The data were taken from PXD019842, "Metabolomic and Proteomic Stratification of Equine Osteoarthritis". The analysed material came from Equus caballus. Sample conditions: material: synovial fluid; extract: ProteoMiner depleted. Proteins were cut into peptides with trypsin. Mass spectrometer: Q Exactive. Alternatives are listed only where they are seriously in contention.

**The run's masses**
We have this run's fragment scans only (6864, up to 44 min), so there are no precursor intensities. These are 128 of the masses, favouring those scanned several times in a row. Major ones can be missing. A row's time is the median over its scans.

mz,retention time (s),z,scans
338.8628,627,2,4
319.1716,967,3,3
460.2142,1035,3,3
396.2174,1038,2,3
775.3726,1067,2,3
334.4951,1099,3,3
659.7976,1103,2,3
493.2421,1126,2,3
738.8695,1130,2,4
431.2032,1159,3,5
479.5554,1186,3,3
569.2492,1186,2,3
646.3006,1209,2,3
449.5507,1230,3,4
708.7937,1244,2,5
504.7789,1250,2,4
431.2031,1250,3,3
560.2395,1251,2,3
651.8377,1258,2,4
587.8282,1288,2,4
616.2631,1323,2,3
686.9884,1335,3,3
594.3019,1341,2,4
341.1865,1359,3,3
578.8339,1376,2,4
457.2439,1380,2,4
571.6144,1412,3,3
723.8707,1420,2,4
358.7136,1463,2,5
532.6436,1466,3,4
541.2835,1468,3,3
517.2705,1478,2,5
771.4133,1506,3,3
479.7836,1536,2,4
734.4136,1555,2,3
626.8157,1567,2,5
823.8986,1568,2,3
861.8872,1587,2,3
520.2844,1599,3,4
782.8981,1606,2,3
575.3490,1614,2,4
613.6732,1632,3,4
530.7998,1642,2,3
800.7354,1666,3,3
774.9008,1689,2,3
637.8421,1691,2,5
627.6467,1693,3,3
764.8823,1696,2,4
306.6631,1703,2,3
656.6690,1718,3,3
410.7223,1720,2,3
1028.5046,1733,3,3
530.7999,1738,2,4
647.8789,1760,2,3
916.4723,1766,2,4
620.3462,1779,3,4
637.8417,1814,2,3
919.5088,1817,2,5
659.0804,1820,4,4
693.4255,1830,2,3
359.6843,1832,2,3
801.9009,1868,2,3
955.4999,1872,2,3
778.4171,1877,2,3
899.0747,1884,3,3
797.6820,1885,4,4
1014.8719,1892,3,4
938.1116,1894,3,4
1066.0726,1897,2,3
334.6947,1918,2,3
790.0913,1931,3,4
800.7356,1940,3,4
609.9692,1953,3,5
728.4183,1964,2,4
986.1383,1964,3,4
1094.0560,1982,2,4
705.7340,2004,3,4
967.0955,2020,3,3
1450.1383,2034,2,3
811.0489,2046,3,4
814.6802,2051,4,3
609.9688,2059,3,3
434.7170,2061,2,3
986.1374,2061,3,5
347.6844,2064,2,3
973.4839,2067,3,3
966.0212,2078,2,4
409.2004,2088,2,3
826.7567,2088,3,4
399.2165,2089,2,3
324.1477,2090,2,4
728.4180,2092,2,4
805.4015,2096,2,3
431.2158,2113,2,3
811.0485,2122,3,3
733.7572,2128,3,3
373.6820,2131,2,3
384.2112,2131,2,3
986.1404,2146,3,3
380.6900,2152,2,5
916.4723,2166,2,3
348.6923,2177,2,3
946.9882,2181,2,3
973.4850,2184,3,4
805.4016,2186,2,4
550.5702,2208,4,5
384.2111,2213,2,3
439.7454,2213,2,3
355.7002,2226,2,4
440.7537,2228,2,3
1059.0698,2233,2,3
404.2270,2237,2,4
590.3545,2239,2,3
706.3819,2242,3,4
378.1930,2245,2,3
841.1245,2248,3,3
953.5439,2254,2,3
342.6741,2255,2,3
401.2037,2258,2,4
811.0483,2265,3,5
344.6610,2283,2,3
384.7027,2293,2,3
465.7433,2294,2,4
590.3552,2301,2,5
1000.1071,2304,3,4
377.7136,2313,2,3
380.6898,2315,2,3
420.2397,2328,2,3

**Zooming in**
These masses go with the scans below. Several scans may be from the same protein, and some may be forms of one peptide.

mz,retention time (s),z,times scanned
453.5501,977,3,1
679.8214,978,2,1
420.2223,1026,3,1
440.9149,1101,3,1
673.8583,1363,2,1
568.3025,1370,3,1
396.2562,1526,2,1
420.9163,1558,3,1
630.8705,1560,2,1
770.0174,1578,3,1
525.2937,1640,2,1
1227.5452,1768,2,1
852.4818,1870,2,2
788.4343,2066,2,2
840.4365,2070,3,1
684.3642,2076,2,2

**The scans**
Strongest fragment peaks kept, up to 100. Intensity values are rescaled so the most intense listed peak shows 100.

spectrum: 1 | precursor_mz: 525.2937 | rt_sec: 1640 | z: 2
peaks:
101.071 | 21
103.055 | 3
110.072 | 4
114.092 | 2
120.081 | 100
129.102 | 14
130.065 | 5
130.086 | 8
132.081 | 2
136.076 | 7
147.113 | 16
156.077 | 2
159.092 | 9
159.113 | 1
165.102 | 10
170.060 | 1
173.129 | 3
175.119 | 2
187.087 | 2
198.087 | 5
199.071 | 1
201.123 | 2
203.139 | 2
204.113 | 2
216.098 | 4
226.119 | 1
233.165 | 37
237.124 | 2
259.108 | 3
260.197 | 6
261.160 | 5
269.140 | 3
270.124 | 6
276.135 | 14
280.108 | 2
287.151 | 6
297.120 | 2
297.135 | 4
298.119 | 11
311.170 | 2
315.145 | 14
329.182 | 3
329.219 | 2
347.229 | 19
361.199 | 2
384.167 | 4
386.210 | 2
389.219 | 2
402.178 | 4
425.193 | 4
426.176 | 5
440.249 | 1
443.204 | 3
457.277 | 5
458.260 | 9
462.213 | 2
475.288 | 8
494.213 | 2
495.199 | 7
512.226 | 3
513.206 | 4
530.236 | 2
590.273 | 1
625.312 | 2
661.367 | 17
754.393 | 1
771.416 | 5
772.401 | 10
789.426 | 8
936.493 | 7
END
Sequences that fit: {"IFQWQSLK": "99%"}
Ions assigned:
101.071  Q immonium
120.081  F immonium
129.102  y1-H2O
130.086  y1-NH3
147.113  y1
159.092  W immonium
173.129  internal SL-CO
198.087  internal QS-H2O
201.123  internal SL
216.098  internal QS
233.165  a2
260.197  y2
261.160  b2
276.135  internal FQ
287.151  internal QW-CO
311.170  internal QSL-H2O
315.145  internal QW
329.182  internal QSL
329.219  y3-H2O
347.229  y3
384.167  internal WQS-H2O
386.210  y6-H2O^2
389.219  b3
402.178  internal WQS
443.204  internal QWQ
457.277  y4-H2O
458.260  y4-NH3
462.213  internal FQW
475.288  y4
530.236  internal QWQS
590.273  internal FQWQ
661.367  y5
771.416  y6-H2O
772.401  y6-NH3
789.426  y6
936.493  y7

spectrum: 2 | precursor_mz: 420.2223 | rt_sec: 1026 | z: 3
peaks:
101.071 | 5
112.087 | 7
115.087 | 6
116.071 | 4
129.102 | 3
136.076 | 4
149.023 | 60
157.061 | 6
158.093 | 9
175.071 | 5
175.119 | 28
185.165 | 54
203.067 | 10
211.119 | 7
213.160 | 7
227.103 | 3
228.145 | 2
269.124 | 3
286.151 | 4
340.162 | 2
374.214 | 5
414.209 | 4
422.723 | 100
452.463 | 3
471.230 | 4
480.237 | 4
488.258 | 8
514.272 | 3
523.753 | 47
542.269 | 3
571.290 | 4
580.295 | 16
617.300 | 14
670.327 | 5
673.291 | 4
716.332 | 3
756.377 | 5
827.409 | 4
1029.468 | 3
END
Sequences that fit: {"VISDARENAQR": "99%"}
Ions assigned:
101.071  Q immonium
112.087  R-NH3 immonium
158.093  y1-NH3
175.071  internal SD-CO
175.119  y1
185.165  a2
203.067  internal SD
213.160  b2
228.145  internal AR
286.151  y2-NH3
374.214  y3
414.209  y7-NH3^2
422.723  y7^2
471.230  y4-NH3
480.237  y8^2
488.258  y4
523.753  y9^2
571.290  y10-H2O^2
580.295  y10^2
617.300  y5
756.377  y6-NH3
827.409  y7-NH3
1029.468  y9-NH3

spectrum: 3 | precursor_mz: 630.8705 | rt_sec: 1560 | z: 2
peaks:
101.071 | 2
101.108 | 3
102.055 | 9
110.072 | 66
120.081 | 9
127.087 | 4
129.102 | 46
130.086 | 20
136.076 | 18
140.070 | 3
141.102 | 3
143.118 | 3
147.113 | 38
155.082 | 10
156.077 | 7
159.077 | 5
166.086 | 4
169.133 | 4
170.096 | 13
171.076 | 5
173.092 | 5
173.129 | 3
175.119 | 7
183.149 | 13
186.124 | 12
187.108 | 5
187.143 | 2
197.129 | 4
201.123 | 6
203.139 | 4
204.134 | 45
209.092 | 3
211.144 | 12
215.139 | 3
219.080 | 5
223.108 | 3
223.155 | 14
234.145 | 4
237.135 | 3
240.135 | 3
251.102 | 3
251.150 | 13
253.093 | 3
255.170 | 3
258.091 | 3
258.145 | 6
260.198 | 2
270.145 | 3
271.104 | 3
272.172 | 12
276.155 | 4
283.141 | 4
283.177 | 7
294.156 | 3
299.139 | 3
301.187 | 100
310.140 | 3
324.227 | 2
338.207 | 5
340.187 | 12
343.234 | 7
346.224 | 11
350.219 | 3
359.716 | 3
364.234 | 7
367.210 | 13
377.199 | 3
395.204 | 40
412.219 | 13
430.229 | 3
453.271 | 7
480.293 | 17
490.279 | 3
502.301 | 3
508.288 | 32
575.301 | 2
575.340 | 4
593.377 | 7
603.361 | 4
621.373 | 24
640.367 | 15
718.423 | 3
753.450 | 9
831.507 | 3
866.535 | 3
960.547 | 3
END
Sequences that fit: {"TGVHILPLEPGK": "99%"}
Ions assigned:
101.108  K immonium
102.055  E immonium
110.072  H immonium
127.087  internal PG-CO
129.102  y1-H2O
130.086  y1-NH3
147.113  y1
155.082  internal PG
159.077  b2
183.149  internal LP-CO
186.124  y2-H2O
187.108  y2-NH3
204.134  y2
211.144  internal LP
223.155  internal HI-CO
237.135  internal VH
240.135  b3-H2O
251.150  internal HI
258.145  b3
283.177  y3-H2O
294.156  internal GVH
301.187  y3
324.227  internal ILP
340.187  internal PLE
350.219  internal VHI
359.716  b7^2
364.234  internal HIL
367.210  a4
395.204  b4
412.219  y4-H2O
430.229  y4
453.271  internal LPLE
480.293  a5
490.279  b5-H2O
502.301  y9^2
508.288  b5
593.377  a6
603.361  b6-H2O
621.373  b6
640.367  y6
718.423  b7
753.450  y7
831.507  b8
866.535  y8
960.547  b9

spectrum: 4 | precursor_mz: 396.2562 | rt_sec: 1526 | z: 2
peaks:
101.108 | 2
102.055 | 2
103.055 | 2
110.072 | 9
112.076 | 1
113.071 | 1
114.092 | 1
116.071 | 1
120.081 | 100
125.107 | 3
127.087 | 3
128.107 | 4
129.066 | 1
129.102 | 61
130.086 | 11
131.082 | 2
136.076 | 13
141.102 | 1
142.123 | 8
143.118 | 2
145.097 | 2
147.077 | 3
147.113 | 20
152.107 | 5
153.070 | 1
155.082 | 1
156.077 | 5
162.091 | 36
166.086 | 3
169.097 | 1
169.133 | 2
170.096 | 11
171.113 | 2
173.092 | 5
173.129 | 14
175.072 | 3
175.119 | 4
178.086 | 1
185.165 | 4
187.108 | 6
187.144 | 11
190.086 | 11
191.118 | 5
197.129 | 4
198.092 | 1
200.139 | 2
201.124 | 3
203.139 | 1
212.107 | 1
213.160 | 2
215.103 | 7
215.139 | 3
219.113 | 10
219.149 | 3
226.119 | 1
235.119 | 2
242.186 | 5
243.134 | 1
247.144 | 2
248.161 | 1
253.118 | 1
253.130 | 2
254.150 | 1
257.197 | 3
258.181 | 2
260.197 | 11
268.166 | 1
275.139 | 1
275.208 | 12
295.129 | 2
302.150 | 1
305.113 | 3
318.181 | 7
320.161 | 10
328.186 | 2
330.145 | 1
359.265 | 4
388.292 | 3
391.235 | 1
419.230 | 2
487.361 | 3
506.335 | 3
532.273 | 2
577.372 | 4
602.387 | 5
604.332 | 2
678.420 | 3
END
Sequences that fit: {"LTAFVLK": "99%"}
Ions assigned:
101.108  K immonium
120.081  F immonium
129.102  y1-H2O
130.086  y1-NH3
147.113  y1
187.144  a2
197.129  b2-H2O
215.139  b2
242.186  y2-H2O
258.181  a3
260.197  y2
268.166  b3-H2O
302.150  internal TAF-H2O
318.181  internal AFV
320.161  internal TAF
359.265  y3
419.230  internal TAFV
506.335  y4
577.372  y5
678.420  y6

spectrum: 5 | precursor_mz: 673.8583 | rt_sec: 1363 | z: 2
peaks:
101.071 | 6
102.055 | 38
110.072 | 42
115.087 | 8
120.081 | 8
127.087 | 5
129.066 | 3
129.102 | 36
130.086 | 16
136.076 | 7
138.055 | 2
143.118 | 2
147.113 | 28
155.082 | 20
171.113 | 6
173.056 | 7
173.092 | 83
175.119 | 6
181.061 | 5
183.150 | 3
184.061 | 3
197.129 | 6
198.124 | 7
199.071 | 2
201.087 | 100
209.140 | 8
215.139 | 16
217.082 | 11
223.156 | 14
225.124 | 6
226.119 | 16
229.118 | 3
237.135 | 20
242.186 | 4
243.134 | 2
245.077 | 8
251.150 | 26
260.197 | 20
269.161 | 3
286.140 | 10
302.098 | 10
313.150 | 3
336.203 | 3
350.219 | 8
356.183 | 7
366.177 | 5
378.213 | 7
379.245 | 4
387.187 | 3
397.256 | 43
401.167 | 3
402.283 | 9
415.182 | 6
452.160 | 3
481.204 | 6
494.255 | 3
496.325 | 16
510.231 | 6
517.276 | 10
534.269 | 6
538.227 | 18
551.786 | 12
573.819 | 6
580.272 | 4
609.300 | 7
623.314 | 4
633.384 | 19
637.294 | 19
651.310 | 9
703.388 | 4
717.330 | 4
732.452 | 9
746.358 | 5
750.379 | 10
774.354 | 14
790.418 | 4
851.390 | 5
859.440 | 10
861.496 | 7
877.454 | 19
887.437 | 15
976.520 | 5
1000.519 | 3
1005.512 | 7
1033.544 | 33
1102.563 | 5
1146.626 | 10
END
Sequences that fit: {"AEIGDEVHVHLK": "99%"}
Ions assigned:
102.055  E immonium
110.072  H immonium
129.102  y1-H2O
130.086  y1-NH3
143.118  internal IG-CO
147.113  y1
171.113  internal IG
173.056  internal GD
173.092  a2
201.087  b2
209.140  internal VH-CO
215.139  internal EI-CO
217.082  internal DE-CO
223.156  internal HL-CO
225.124  internal EI-H2O
229.118  internal EV
237.135  internal VH
242.186  y2-H2O
243.134  internal EI
245.077  internal DE
251.150  internal HL
260.197  y2
286.140  internal IGD
302.098  internal GDE
336.203  internal VHV
350.219  internal VHL
366.177  internal EVH
379.245  y3-H2O
397.256  y3
401.167  internal GDEV
415.182  internal EIGD
481.204  internal DEVH
496.325  y4
517.276  y9^2
573.819  y10^2
633.384  y5
732.452  y6
851.390  b8
861.496  y7
976.520  y8
1033.544  y9
1146.626  y10

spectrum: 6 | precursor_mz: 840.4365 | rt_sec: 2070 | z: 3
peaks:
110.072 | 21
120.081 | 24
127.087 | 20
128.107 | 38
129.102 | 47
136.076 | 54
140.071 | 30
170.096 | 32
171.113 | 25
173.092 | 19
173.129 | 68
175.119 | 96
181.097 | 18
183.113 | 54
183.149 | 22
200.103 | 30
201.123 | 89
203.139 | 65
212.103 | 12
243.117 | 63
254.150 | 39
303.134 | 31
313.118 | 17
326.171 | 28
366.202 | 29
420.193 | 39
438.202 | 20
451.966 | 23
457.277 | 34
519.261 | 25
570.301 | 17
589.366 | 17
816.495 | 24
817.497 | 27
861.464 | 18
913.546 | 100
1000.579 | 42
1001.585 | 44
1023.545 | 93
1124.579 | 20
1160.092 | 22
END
Sequences that fit: {"VTASDPLDALGSEGALSPGGLTSLLR plus a sodium ion in place of a proton (+21.982 Da), site not determined": "40%", "none of these": "60%"}
Ions assigned:
171.113  internal LG
173.092  internal TA
173.129  a2
175.119  y1
183.113  b2-H2O
201.123  b2
212.103  internal PGG
254.150  b3-H2O
326.171  internal DPL
457.277  y9^2
589.366  y5
816.495  y8
913.546  y9
1000.579  y10
1001.585  y10 isotope
1023.545  y21^2
1124.579  y23^2
1160.092  y24^2

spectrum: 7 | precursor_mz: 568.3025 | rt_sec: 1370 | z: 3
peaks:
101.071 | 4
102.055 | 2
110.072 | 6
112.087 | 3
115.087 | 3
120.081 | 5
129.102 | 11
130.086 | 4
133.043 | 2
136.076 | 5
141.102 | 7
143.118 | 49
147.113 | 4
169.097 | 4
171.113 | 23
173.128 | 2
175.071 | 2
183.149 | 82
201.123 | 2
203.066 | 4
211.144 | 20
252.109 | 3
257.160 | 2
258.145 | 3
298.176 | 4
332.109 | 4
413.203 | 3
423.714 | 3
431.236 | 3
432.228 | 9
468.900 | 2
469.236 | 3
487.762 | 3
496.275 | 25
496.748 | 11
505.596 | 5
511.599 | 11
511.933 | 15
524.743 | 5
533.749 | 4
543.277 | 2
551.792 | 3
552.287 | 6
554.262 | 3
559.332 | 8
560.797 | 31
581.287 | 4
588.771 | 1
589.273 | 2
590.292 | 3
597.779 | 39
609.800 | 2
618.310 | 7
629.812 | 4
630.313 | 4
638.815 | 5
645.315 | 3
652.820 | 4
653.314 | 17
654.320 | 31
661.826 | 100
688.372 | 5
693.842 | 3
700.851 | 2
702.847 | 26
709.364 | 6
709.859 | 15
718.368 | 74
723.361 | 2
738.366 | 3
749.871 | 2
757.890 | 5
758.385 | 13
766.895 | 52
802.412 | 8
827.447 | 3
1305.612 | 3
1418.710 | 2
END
Sequences that fit: {"VAPLSDEFREGARQK": "99%"}
Ions assigned:
101.071  Q immonium
102.055  E immonium
112.087  R-NH3 immonium
120.081  F immonium
129.102  y1-H2O
130.086  y1-NH3
141.102  internal AP-CO
143.118  a2
147.113  y1
169.097  internal AP
171.113  b2
173.128  internal LS-CO
175.071  internal SD-CO
183.149  internal PL-CO
201.123  internal LS
203.066  internal SD
211.144  internal PL
257.160  y2-H2O
258.145  y2-NH3
298.176  internal PLS
332.109  internal SDE
413.203  internal PLSD
487.762  y8-NH3^2
496.275  y8^2
511.599  y13^3
511.933  y13^3 isotope
551.792  y9-H2O^2
552.287  y9-NH3^2
559.332  y5
560.797  y9^2
609.800  y10-NH3^2
618.310  y10^2
652.820  y11-H2O^2
653.314  y11-NH3^2
661.826  y11^2
688.372  y6
709.364  y12-H2O^2
709.859  y12-NH3^2
718.368  y12^2
757.890  y13-H2O^2
758.385  y13-NH3^2
766.895  y13^2
802.412  y14^2
827.447  y7-NH3
1305.612  y11-NH3
1418.710  y12-NH3

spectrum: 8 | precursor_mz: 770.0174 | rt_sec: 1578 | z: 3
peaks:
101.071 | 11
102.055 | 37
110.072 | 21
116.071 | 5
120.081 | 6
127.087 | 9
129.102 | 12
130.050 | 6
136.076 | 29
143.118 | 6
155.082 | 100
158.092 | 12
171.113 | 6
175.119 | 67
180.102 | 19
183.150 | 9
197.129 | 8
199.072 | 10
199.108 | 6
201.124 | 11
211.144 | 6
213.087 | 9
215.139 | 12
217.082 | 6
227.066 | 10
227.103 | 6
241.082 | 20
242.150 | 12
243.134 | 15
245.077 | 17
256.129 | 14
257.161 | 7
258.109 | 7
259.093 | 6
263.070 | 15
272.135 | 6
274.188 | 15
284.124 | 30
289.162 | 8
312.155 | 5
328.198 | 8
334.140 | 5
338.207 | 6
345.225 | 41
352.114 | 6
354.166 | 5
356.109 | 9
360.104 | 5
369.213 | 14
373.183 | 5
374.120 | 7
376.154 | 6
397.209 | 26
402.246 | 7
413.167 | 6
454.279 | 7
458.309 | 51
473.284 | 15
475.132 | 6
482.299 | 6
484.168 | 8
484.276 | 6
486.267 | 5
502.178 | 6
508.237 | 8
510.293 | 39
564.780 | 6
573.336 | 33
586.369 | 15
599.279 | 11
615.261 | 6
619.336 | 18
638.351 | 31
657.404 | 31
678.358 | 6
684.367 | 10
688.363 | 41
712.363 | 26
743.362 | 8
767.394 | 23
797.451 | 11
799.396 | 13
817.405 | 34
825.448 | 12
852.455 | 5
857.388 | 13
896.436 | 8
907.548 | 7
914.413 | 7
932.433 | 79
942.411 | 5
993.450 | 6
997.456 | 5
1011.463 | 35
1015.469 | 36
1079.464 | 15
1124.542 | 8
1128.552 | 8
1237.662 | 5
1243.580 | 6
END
Sequences that fit: {"[Carbamidomethyl]-AMELLQEEDLM[Oxidation]DEDDIAVR": "50%", "none of these": "50%"}
Ions assigned:
101.071  a1
102.055  E immonium
158.092  y1-NH3
175.119  y1
257.161  y2-NH3
274.188  y2
328.198  y3-NH3
345.225  y3
356.109  internal EED-H2O
360.104  internal DED
374.120  internal EED
376.154  internal DLM[Oxidation]
458.309  y4
475.132  internal DEDD
484.276  internal ELLQ
502.178  internal QEED
573.336  y5
688.363  y6
799.396  y7-H2O
817.405  y7
914.413  y8-H2O
932.433  y8
1015.469  y9-CH4SO
1079.464  y9
1128.552  y10-CH4SO
1243.580  y11-CH4SO

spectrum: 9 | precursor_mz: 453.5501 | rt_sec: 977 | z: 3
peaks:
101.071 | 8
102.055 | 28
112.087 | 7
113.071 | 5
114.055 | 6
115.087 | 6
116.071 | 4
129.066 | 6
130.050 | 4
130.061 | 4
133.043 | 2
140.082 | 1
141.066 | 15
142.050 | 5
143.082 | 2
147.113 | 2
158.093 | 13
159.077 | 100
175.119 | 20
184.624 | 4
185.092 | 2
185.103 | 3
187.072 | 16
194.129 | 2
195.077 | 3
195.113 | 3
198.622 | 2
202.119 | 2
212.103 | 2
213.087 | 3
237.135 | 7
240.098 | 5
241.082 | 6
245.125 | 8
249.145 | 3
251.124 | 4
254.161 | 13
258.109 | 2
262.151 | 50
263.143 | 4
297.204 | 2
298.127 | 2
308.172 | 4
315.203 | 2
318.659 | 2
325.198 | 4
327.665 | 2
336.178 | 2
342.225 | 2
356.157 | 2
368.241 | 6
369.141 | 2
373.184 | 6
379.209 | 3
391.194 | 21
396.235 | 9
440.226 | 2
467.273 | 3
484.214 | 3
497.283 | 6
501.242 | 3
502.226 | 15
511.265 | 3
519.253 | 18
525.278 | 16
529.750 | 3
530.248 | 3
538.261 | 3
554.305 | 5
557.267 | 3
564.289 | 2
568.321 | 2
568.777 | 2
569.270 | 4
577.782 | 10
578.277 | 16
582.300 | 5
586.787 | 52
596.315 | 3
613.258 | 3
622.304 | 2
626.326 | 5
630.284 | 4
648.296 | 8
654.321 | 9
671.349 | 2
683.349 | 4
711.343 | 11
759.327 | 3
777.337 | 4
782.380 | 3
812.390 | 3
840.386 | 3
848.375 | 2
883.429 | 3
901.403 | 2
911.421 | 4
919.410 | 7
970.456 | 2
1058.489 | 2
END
Sequences that fit: {"DAPRAAEEQESR": "99%"}
Ions assigned:
101.071  Q immonium
102.055  E immonium
112.087  R-NH3 immonium
115.087  internal AA-CO
143.082  internal AA
158.093  y1-NH3
159.077  a2
175.119  y1
187.072  b2
212.103  b4-NH3^2
240.098  internal EQ-H2O
245.125  y2-NH3
251.124  y4-H2O^2
254.161  internal PR
258.109  internal EQ
262.151  y2
325.198  internal APR
373.184  y3-H2O
391.194  y3
396.235  internal APRA
440.226  b4
501.242  y4-H2O
502.226  y4-NH3
511.265  b5
519.253  y4
525.278  internal PRAAE
529.750  y9-NH3^2
530.248  y9-NH3^2 isotope
538.261  y9^2
554.305  a6
564.289  b6-H2O
577.782  y10-H2O^2
578.277  y10-NH3^2
582.300  b6
586.787  y10^2
622.304  y11^2
630.284  y5-H2O
648.296  y5
654.321  internal PRAAEE
683.349  a7
711.343  b7
759.327  y6-H2O
777.337  y6
812.390  a8
840.386  b8
848.375  y7
901.403  y8-H2O
919.410  y8
1058.489  y9-NH3

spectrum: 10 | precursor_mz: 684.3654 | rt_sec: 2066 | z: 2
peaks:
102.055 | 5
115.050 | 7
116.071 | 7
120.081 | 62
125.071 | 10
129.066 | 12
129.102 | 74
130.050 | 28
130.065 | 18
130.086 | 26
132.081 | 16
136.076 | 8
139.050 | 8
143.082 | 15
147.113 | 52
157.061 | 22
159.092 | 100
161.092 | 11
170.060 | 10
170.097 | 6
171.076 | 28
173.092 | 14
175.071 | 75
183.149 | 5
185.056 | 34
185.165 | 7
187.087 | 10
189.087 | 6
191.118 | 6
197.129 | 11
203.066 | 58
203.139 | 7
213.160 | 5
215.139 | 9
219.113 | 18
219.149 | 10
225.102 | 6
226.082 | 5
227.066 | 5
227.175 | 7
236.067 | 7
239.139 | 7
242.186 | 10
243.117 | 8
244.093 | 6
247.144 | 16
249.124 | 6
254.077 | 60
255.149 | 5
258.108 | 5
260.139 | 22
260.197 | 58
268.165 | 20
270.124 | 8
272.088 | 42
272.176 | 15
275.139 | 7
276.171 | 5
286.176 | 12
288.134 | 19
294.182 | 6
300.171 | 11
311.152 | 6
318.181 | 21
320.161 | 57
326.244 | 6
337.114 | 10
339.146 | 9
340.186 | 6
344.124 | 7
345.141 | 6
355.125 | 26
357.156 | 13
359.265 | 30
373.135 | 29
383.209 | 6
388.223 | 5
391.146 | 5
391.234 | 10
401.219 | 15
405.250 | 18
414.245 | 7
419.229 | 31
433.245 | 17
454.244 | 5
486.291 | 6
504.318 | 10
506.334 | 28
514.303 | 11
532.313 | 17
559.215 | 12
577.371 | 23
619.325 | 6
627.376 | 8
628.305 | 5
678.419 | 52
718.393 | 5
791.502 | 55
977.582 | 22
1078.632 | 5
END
Compared with scan 4, this peptide measures about 576.22 Da heavier. The peaks in common include scan 4's y1, y2, y3, y4, y5 and y6.
Sequences that fit: {"DSSTWLTAFVLK": "99%"}
Ions assigned:
120.081  F immonium
129.102  y1-H2O
130.086  y1-NH3
147.113  y1
159.092  W immonium
161.092  internal ST-CO
171.076  internal ST-H2O
173.092  internal TA
175.071  a2
185.056  b2-H2O
185.165  internal VL-CO
189.087  internal ST
191.118  internal AF-CO
197.129  internal LT-H2O
203.066  b2
213.160  internal VL
215.139  internal LT
219.113  internal AF
219.149  internal FV-CO
242.186  y2-H2O
247.144  internal FV
260.139  internal TW-CO
260.197  y2
268.165  internal LTA-H2O
270.124  internal TW-H2O
272.088  b3-H2O
272.176  internal WL-CO
286.176  internal LTA
288.134  internal TW
300.171  internal WL
318.181  internal AFV
320.161  internal TAF
359.265  y3
373.135  b4-H2O
383.209  internal TWL-H2O
391.146  b4
401.219  internal TWL
419.229  internal TAFV
433.245  internal LTAF
506.334  y4
559.215  b5-H2O
577.371  y5
678.419  y6
791.502  y7
977.582  y8
1078.632  y9

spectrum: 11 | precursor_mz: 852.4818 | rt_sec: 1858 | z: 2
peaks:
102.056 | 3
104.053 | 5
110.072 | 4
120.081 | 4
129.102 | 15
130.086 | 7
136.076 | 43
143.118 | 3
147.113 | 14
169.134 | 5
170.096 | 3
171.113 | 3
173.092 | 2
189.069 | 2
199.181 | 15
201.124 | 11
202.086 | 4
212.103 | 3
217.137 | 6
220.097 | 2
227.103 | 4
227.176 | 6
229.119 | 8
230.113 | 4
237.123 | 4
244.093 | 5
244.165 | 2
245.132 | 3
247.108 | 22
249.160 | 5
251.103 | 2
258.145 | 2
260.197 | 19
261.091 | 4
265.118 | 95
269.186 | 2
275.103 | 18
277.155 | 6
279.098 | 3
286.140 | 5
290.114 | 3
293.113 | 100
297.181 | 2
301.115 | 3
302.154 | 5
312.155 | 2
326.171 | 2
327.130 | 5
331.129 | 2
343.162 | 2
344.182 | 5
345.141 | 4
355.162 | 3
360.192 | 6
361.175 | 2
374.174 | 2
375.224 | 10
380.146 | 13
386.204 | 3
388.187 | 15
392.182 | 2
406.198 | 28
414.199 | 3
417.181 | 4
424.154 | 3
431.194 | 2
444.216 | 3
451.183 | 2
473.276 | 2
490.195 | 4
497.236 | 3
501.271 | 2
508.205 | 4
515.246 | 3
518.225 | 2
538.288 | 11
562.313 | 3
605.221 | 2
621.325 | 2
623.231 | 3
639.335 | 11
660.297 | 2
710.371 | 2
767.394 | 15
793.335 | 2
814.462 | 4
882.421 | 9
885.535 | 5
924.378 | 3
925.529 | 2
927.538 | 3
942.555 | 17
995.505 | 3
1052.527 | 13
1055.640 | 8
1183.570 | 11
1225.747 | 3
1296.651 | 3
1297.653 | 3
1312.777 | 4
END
Sequences that fit: {"DLYSGLIGPLIVC[Carbamidomethyl]RK": "99%"}
Ions assigned:
129.102  y1-H2O
130.086  y1-NH3
136.076  Y immonium
147.113  y1
201.124  a2
229.119  b2
374.174  b3-H2O
392.182  b3
518.225  b5-H2O
562.313  y4
885.535  y7
925.529  y8-NH3
942.555  y8
1055.640  y9
1225.747  y11
1312.777  y12
Likely co-fragmented peptide: EYLIMGLDGATYDLK, charge 2, m/z 851.42; its peaks: y2 260.197, b2 293.113, y3 375.224, b3 406.198, y4 538.288, y5 639.335, y6 710.371, y7 767.394, y8 882.421, y9 995.505, y10 1052.527, y11 1183.570, y12 1296.651

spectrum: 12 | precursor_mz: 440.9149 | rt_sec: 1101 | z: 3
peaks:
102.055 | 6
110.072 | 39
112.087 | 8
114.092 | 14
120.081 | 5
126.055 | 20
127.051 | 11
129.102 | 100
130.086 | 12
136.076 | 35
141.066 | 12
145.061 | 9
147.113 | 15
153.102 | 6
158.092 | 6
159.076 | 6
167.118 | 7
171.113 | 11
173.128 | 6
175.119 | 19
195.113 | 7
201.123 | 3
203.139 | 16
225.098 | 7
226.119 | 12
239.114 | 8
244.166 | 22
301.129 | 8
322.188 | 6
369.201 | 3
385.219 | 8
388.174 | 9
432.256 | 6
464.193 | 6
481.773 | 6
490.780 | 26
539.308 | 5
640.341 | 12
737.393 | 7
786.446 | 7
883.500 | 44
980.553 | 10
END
Sequences that fit: {"GSVPPPSARVEPK": "99%"}
Ions assigned:
102.055  E immonium
112.087  R-NH3 immonium
127.051  b2-H2O
129.102  y1-H2O
130.086  y1-NH3
145.061  b2
147.113  y1
226.119  b3-H2O
244.166  y2
385.219  internal RVE
481.773  y9-H2O^2
490.780  y9^2
539.308  y10^2
640.341  internal PSARVE
786.446  y7
883.500  y8
980.553  y9

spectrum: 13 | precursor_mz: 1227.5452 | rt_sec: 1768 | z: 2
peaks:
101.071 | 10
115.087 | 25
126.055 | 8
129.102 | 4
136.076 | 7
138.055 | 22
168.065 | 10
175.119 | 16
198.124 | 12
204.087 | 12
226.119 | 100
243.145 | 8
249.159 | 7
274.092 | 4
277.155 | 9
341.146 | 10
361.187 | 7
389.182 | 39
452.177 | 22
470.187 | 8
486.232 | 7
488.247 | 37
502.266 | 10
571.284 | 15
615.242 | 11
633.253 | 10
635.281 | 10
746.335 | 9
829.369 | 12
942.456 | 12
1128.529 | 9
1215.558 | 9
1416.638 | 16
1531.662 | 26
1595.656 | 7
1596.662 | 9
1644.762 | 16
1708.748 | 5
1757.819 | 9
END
Sequences that fit: {"EDPQYLLDSNSWIEEM[Oxidation]PSER": "90%"}
Ions assigned:
101.071  Q immonium
136.076  Y immonium
175.119  y1
341.146  internal DPQ
389.182  internal PQY
452.177  b4-H2O
470.187  b4
488.247  y4
502.266  internal PQYL
571.284  y5-CH4SO
615.242  b5-H2O
633.253  b5
635.281  y5
746.335  b6
829.369  y7-CH4SO
942.456  y8-CH4SO
1128.529  y9-CH4SO
1215.558  y10-CH4SO
1416.638  y12-CH4SO
1531.662  y13-CH4SO
1595.656  y13
1596.662  y13 isotope
1708.748  y14

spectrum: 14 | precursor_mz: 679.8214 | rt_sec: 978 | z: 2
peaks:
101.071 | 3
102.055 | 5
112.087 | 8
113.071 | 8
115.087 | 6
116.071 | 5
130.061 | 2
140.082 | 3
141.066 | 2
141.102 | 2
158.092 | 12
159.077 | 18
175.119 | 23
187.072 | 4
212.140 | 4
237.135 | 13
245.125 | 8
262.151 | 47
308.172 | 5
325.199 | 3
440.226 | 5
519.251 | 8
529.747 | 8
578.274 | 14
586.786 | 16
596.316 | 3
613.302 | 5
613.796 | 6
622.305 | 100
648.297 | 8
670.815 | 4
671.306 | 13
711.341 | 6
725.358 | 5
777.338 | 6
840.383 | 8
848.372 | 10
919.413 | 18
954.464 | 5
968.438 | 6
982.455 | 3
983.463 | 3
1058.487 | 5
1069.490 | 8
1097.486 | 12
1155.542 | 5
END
Same neutral mass as scan 9, at another charge and at about the same time. Shared peaks include that scan's y2, y4, y5, y6, y7, y8, y10^2 and y11^2.
Sequences that fit: {"DAPRAAEEQESR": "99%"}
Ions assigned:
101.071  Q immonium
102.055  E immonium
112.087  R-NH3 immonium
158.092  y1-NH3
159.077  a2
175.119  y1
187.072  b2
245.125  y2-NH3
262.151  y2
325.199  internal APR
440.226  b4
519.251  y4
529.747  y9-NH3^2
578.274  y10-NH3^2
586.786  y10^2
613.302  y11-H2O^2
613.796  y11-NH3^2
622.305  y11^2
648.297  y5
670.815  prec-H2O^2
671.306  prec-NH3^2
711.341  b7
777.338  y6
840.383  b8
848.372  y7
919.413  y8
968.438  b9
1058.487  y9-NH3
1069.490  a10
1097.486  b10
1155.542  y10-NH3

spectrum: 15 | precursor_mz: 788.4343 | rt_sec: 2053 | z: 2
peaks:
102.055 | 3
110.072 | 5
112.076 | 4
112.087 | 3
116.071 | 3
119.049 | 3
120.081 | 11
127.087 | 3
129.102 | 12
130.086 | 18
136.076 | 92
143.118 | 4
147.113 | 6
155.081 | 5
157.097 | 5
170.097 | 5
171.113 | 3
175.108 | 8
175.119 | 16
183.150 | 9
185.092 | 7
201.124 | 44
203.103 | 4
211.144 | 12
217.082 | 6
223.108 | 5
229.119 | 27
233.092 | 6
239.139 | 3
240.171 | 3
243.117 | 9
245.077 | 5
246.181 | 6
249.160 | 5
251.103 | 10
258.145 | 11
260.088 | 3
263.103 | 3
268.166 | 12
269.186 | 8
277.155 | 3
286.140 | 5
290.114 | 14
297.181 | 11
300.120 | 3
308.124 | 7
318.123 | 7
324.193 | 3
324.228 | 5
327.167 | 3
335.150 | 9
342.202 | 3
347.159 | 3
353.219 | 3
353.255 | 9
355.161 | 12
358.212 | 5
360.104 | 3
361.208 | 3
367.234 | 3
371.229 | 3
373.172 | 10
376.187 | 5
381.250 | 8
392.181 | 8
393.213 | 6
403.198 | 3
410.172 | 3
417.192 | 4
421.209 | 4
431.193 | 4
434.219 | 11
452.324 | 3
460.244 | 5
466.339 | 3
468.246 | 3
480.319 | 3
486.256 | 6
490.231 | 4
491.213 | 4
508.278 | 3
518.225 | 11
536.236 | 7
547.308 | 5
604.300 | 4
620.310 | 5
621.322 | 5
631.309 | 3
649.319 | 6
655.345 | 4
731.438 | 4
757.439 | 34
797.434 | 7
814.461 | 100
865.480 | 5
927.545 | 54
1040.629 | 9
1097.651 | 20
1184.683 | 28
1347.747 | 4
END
Against scan 11, this peptide measures about 128.10 Da lighter. The peaks in common include that scan's b2 and b3. Moved by the same mass: that scan's y4 to 434.219 (y3 here), y7 to 757.439 (y6 here), y8 to 814.461 (y7 here), y9 to 927.545 (y8 here), y11 to 1097.651 (y10 here).
Sequences that fit: {"DLYSGLIGPLIVC[Carbamidomethyl]R": "99%"}
Ions assigned:
112.087  R-NH3 immonium
127.087  internal GP-CO
136.076  Y immonium
143.118  internal GL-CO
155.081  internal GP
171.113  internal GL
175.119  y1
183.150  internal PL-CO
201.124  a2
211.144  internal PL
223.108  internal YS-CO
229.119  b2
233.092  internal YS-H2O
249.160  internal LY-CO
251.103  internal YS
258.145  internal SGL
268.166  internal IGP
277.155  internal LY
290.114  internal YSG-H2O
308.124  internal YSG
318.123  y2-NH3
324.228  internal PLI
335.150  y2
371.229  internal SGLI
381.250  internal LIGP
392.181  b3
417.192  y3-NH3
421.209  internal LYSG
434.219  y3
518.225  b5-H2O
536.236  b5
547.308  y4
621.322  a6
631.309  b6-H2O
649.319  b6
757.439  y6
797.434  y7-NH3
814.461  y7
927.545  y8
1040.629  y9
1097.651  y10
1184.683  y11
1347.747  y12
Likely co-fragmented peptide: TTDEDFPLFFDVK, charge 2, m/z 787.38; its peaks: y1 147.113, b2 203.103, y2 246.181, y3 361.208, y4 508.278, y5 655.345, y7 865.480

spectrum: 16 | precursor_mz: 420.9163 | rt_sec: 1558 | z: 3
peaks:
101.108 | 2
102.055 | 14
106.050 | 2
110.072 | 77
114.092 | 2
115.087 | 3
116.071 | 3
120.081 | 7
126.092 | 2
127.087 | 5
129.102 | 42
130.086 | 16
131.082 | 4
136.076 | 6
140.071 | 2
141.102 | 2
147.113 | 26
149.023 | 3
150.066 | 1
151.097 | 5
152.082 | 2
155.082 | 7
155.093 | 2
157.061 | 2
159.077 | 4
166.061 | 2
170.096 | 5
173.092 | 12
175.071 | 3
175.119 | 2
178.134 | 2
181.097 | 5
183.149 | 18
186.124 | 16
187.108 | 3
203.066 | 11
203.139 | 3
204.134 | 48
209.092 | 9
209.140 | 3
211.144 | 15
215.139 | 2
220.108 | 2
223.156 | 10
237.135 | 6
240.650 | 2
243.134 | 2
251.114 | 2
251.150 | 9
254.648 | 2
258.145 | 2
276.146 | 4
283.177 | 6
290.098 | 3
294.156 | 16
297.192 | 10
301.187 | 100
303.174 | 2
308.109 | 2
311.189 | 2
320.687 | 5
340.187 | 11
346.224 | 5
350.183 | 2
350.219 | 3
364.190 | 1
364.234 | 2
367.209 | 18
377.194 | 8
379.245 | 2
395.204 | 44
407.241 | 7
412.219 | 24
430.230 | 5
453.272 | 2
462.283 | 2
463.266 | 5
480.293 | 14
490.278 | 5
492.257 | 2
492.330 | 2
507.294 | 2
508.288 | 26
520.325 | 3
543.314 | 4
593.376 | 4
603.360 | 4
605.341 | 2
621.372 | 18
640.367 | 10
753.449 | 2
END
Same neutral mass as scan 3, at another charge and at about the same time. Recurring here: that scan's b5, b6, y1, y2, y3, y4, y6 and y7.
Sequences that fit: {"TGVHILPLEPGK": "99%"}
Ions assigned:
101.108  K immonium
102.055  E immonium
110.072  H immonium
127.087  internal PG-CO
129.102  y1-H2O
130.086  y1-NH3
131.082  a2
147.113  y1
151.097  y3^2
155.082  internal PG
159.077  b2
183.149  internal LP-CO
186.124  y2-H2O
187.108  y2-NH3
204.134  y2
209.140  internal VH-CO
211.144  internal LP
215.139  internal LE-CO
223.156  internal HI-CO
237.135  internal VH
243.134  internal LE
251.150  internal HI
254.648  b5^2
258.145  b3
283.177  y3-H2O
294.156  internal GVH
301.187  y3
311.189  b6^2
320.687  y6^2
340.187  internal PLE
350.219  internal VHI
364.234  internal HIL
367.209  a4
377.194  b4-H2O
395.204  b4
407.241  internal GVHI
412.219  y4-H2O
430.230  y4
453.272  internal LPLE
480.293  a5
490.278  b5-H2O
508.288  b5
543.314  y5
593.376  a6
603.360  b6-H2O
621.372  b6
640.367  y6
753.449  y7

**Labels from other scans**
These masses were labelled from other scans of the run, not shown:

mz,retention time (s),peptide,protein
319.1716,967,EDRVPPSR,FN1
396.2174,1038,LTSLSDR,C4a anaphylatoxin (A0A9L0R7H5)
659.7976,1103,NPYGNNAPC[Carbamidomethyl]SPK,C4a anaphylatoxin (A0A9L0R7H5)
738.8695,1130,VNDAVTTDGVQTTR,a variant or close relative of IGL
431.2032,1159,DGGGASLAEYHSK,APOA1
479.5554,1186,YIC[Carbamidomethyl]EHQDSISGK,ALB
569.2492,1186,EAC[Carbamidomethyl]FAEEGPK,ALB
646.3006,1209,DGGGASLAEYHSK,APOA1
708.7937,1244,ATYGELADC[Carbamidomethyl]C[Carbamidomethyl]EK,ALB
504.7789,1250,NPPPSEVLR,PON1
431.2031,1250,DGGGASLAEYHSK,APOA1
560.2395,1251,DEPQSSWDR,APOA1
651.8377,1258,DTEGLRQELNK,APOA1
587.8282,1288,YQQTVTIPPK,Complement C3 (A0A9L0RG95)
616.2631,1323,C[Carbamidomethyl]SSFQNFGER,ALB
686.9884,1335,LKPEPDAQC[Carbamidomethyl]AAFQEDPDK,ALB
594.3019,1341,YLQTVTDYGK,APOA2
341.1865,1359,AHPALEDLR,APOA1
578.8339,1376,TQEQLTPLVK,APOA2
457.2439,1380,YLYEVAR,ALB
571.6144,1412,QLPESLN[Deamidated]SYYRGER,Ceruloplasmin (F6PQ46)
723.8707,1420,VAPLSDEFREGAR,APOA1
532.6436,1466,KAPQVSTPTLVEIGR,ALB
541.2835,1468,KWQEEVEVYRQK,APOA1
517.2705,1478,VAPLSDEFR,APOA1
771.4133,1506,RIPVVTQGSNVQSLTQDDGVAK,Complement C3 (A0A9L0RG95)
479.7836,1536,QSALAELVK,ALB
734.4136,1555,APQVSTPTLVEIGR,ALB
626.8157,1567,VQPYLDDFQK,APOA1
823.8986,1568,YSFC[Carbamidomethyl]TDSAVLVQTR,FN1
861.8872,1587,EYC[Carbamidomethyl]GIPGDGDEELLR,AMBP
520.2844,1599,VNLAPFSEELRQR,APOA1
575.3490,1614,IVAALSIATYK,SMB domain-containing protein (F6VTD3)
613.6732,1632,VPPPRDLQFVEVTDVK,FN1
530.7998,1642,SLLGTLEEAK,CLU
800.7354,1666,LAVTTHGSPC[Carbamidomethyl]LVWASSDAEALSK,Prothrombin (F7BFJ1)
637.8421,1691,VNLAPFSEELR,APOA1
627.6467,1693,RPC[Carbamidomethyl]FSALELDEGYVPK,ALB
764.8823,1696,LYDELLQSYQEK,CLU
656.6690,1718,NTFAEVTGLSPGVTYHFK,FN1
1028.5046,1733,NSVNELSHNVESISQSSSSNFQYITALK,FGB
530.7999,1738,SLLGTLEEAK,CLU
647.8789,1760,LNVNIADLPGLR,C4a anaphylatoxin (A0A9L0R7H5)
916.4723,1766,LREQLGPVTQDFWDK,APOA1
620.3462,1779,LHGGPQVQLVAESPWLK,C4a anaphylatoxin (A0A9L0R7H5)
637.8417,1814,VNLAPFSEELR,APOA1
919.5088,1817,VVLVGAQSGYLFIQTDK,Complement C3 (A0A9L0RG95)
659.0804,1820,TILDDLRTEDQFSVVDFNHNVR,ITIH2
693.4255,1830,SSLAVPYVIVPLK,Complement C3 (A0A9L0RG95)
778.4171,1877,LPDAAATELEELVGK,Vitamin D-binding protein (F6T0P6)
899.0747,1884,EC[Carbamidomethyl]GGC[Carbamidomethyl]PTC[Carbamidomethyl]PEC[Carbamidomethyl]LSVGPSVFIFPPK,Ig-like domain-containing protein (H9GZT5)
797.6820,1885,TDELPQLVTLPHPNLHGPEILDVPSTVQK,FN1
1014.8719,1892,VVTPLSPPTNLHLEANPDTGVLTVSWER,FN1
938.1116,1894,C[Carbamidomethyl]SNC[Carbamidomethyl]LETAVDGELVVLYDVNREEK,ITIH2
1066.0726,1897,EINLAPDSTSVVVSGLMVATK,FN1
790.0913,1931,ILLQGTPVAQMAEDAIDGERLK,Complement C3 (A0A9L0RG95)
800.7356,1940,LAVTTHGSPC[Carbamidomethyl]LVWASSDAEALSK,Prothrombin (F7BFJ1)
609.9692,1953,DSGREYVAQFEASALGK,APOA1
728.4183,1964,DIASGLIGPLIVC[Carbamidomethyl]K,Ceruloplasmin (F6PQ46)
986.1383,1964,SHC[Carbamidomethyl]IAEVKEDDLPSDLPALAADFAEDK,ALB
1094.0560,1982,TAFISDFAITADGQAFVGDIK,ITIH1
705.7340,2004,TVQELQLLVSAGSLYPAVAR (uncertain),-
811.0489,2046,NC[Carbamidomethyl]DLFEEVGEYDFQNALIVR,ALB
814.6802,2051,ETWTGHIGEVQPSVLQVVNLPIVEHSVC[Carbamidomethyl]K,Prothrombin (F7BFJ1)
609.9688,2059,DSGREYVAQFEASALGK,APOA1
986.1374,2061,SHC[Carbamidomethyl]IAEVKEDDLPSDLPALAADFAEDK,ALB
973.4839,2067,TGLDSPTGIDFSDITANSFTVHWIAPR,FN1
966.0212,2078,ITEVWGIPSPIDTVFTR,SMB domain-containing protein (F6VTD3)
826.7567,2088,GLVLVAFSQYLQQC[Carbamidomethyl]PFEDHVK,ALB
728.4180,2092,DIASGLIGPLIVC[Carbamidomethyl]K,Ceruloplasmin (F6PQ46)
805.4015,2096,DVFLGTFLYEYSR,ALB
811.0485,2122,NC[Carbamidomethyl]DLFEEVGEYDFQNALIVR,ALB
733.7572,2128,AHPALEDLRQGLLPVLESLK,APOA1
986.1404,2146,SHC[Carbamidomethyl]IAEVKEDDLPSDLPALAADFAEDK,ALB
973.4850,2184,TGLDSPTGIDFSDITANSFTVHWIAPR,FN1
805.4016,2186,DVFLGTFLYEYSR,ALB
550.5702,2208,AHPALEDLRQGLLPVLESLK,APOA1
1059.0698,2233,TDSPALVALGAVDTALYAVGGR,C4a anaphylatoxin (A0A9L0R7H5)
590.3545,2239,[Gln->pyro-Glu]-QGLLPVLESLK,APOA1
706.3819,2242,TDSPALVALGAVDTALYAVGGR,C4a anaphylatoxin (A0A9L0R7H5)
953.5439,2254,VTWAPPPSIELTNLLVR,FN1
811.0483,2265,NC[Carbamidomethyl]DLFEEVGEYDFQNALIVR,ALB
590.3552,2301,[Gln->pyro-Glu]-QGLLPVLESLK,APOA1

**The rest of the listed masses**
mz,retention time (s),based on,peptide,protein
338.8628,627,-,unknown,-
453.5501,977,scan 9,DAPRAAEEQESR,C4a anaphylatoxin (A0A9L0R7H5)
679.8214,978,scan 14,DAPRAAEEQESR,C4a anaphylatoxin (A0A9L0R7H5)
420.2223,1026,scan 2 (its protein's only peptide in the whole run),VISDARENAQR,Serum amyloid A protein (F7BBH8) (rests on one peptide)
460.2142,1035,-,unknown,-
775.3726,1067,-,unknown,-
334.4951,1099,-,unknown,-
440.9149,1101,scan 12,GSVPPPSARVEPK,Ceruloplasmin (F6PQ46)
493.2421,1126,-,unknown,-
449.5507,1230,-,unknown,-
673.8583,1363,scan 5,AEIGDEVHVHLK,Ceruloplasmin (F6PQ46)
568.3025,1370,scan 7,VAPLSDEFREGARQK,APOA1
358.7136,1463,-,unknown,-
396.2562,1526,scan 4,LTAFVLK,C4a anaphylatoxin (A0A9L0R7H5)
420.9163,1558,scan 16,TGVHILPLEPGK,A2M
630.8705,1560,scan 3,TGVHILPLEPGK,A2M
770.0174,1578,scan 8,[Carbamidomethyl]-AMELLQEEDLM[Oxidation]DEDDIAVR (only a guess),"C4a anaphylatoxin (A0A9L0R7H5), if the peptide is right"
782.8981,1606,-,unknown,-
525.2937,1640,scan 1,IFQWQSLK,Pregnancy zone protein (F6REX3)
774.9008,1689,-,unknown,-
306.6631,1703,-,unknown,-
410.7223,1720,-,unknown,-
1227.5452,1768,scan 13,EDPQYLLDSNSWIEEM[Oxidation]PSER,C4a anaphylatoxin (A0A9L0R7H5)
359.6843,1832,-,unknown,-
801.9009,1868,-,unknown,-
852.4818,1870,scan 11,DLYSGLIGPLIVC[Carbamidomethyl]RK,Ceruloplasmin (F6PQ46)
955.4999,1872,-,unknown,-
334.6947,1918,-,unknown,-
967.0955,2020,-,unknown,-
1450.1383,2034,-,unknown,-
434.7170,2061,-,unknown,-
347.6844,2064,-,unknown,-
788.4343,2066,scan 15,DLYSGLIGPLIVC[Carbamidomethyl]R,Ceruloplasmin (F6PQ46)
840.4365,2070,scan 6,VTASDPLDALGSEGALSPGGLTSLLR with a sodium ion in place of a proton (+21.982 Da); the site is not settled (only a guess),"C4a anaphylatoxin (A0A9L0R7H5), if the peptide is right"
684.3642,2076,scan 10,DSSTWLTAFVLK,C4a anaphylatoxin (A0A9L0R7H5)
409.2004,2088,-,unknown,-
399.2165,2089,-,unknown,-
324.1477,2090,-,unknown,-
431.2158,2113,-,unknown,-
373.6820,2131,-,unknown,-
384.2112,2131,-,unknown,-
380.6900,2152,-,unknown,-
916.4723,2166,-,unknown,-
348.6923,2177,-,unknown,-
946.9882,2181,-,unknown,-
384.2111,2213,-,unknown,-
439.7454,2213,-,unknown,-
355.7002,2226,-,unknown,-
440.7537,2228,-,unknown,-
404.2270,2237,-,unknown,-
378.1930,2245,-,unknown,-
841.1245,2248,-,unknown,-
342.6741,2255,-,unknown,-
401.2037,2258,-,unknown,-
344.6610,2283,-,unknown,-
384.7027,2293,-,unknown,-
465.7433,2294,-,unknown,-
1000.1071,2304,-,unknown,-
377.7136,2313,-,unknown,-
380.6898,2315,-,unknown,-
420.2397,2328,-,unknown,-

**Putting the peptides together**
- Scans 4, 9, 10, 13 and 14: 4 peptides of C4a anaphylatoxin (LOC100059239, A0A9L0R7H5). These scans cover residues 1073-1084, 1454-1465 and 1697-1716 of its 1744 residues. Scans 6 and 8 may belong here too.
- Scans 5, 11, 12 and 15: 4 peptides of Ceruloplasmin (CP, F6PQ46). These scans cover residues 98-109, 499-511 and 886-900 of its 1066 residues.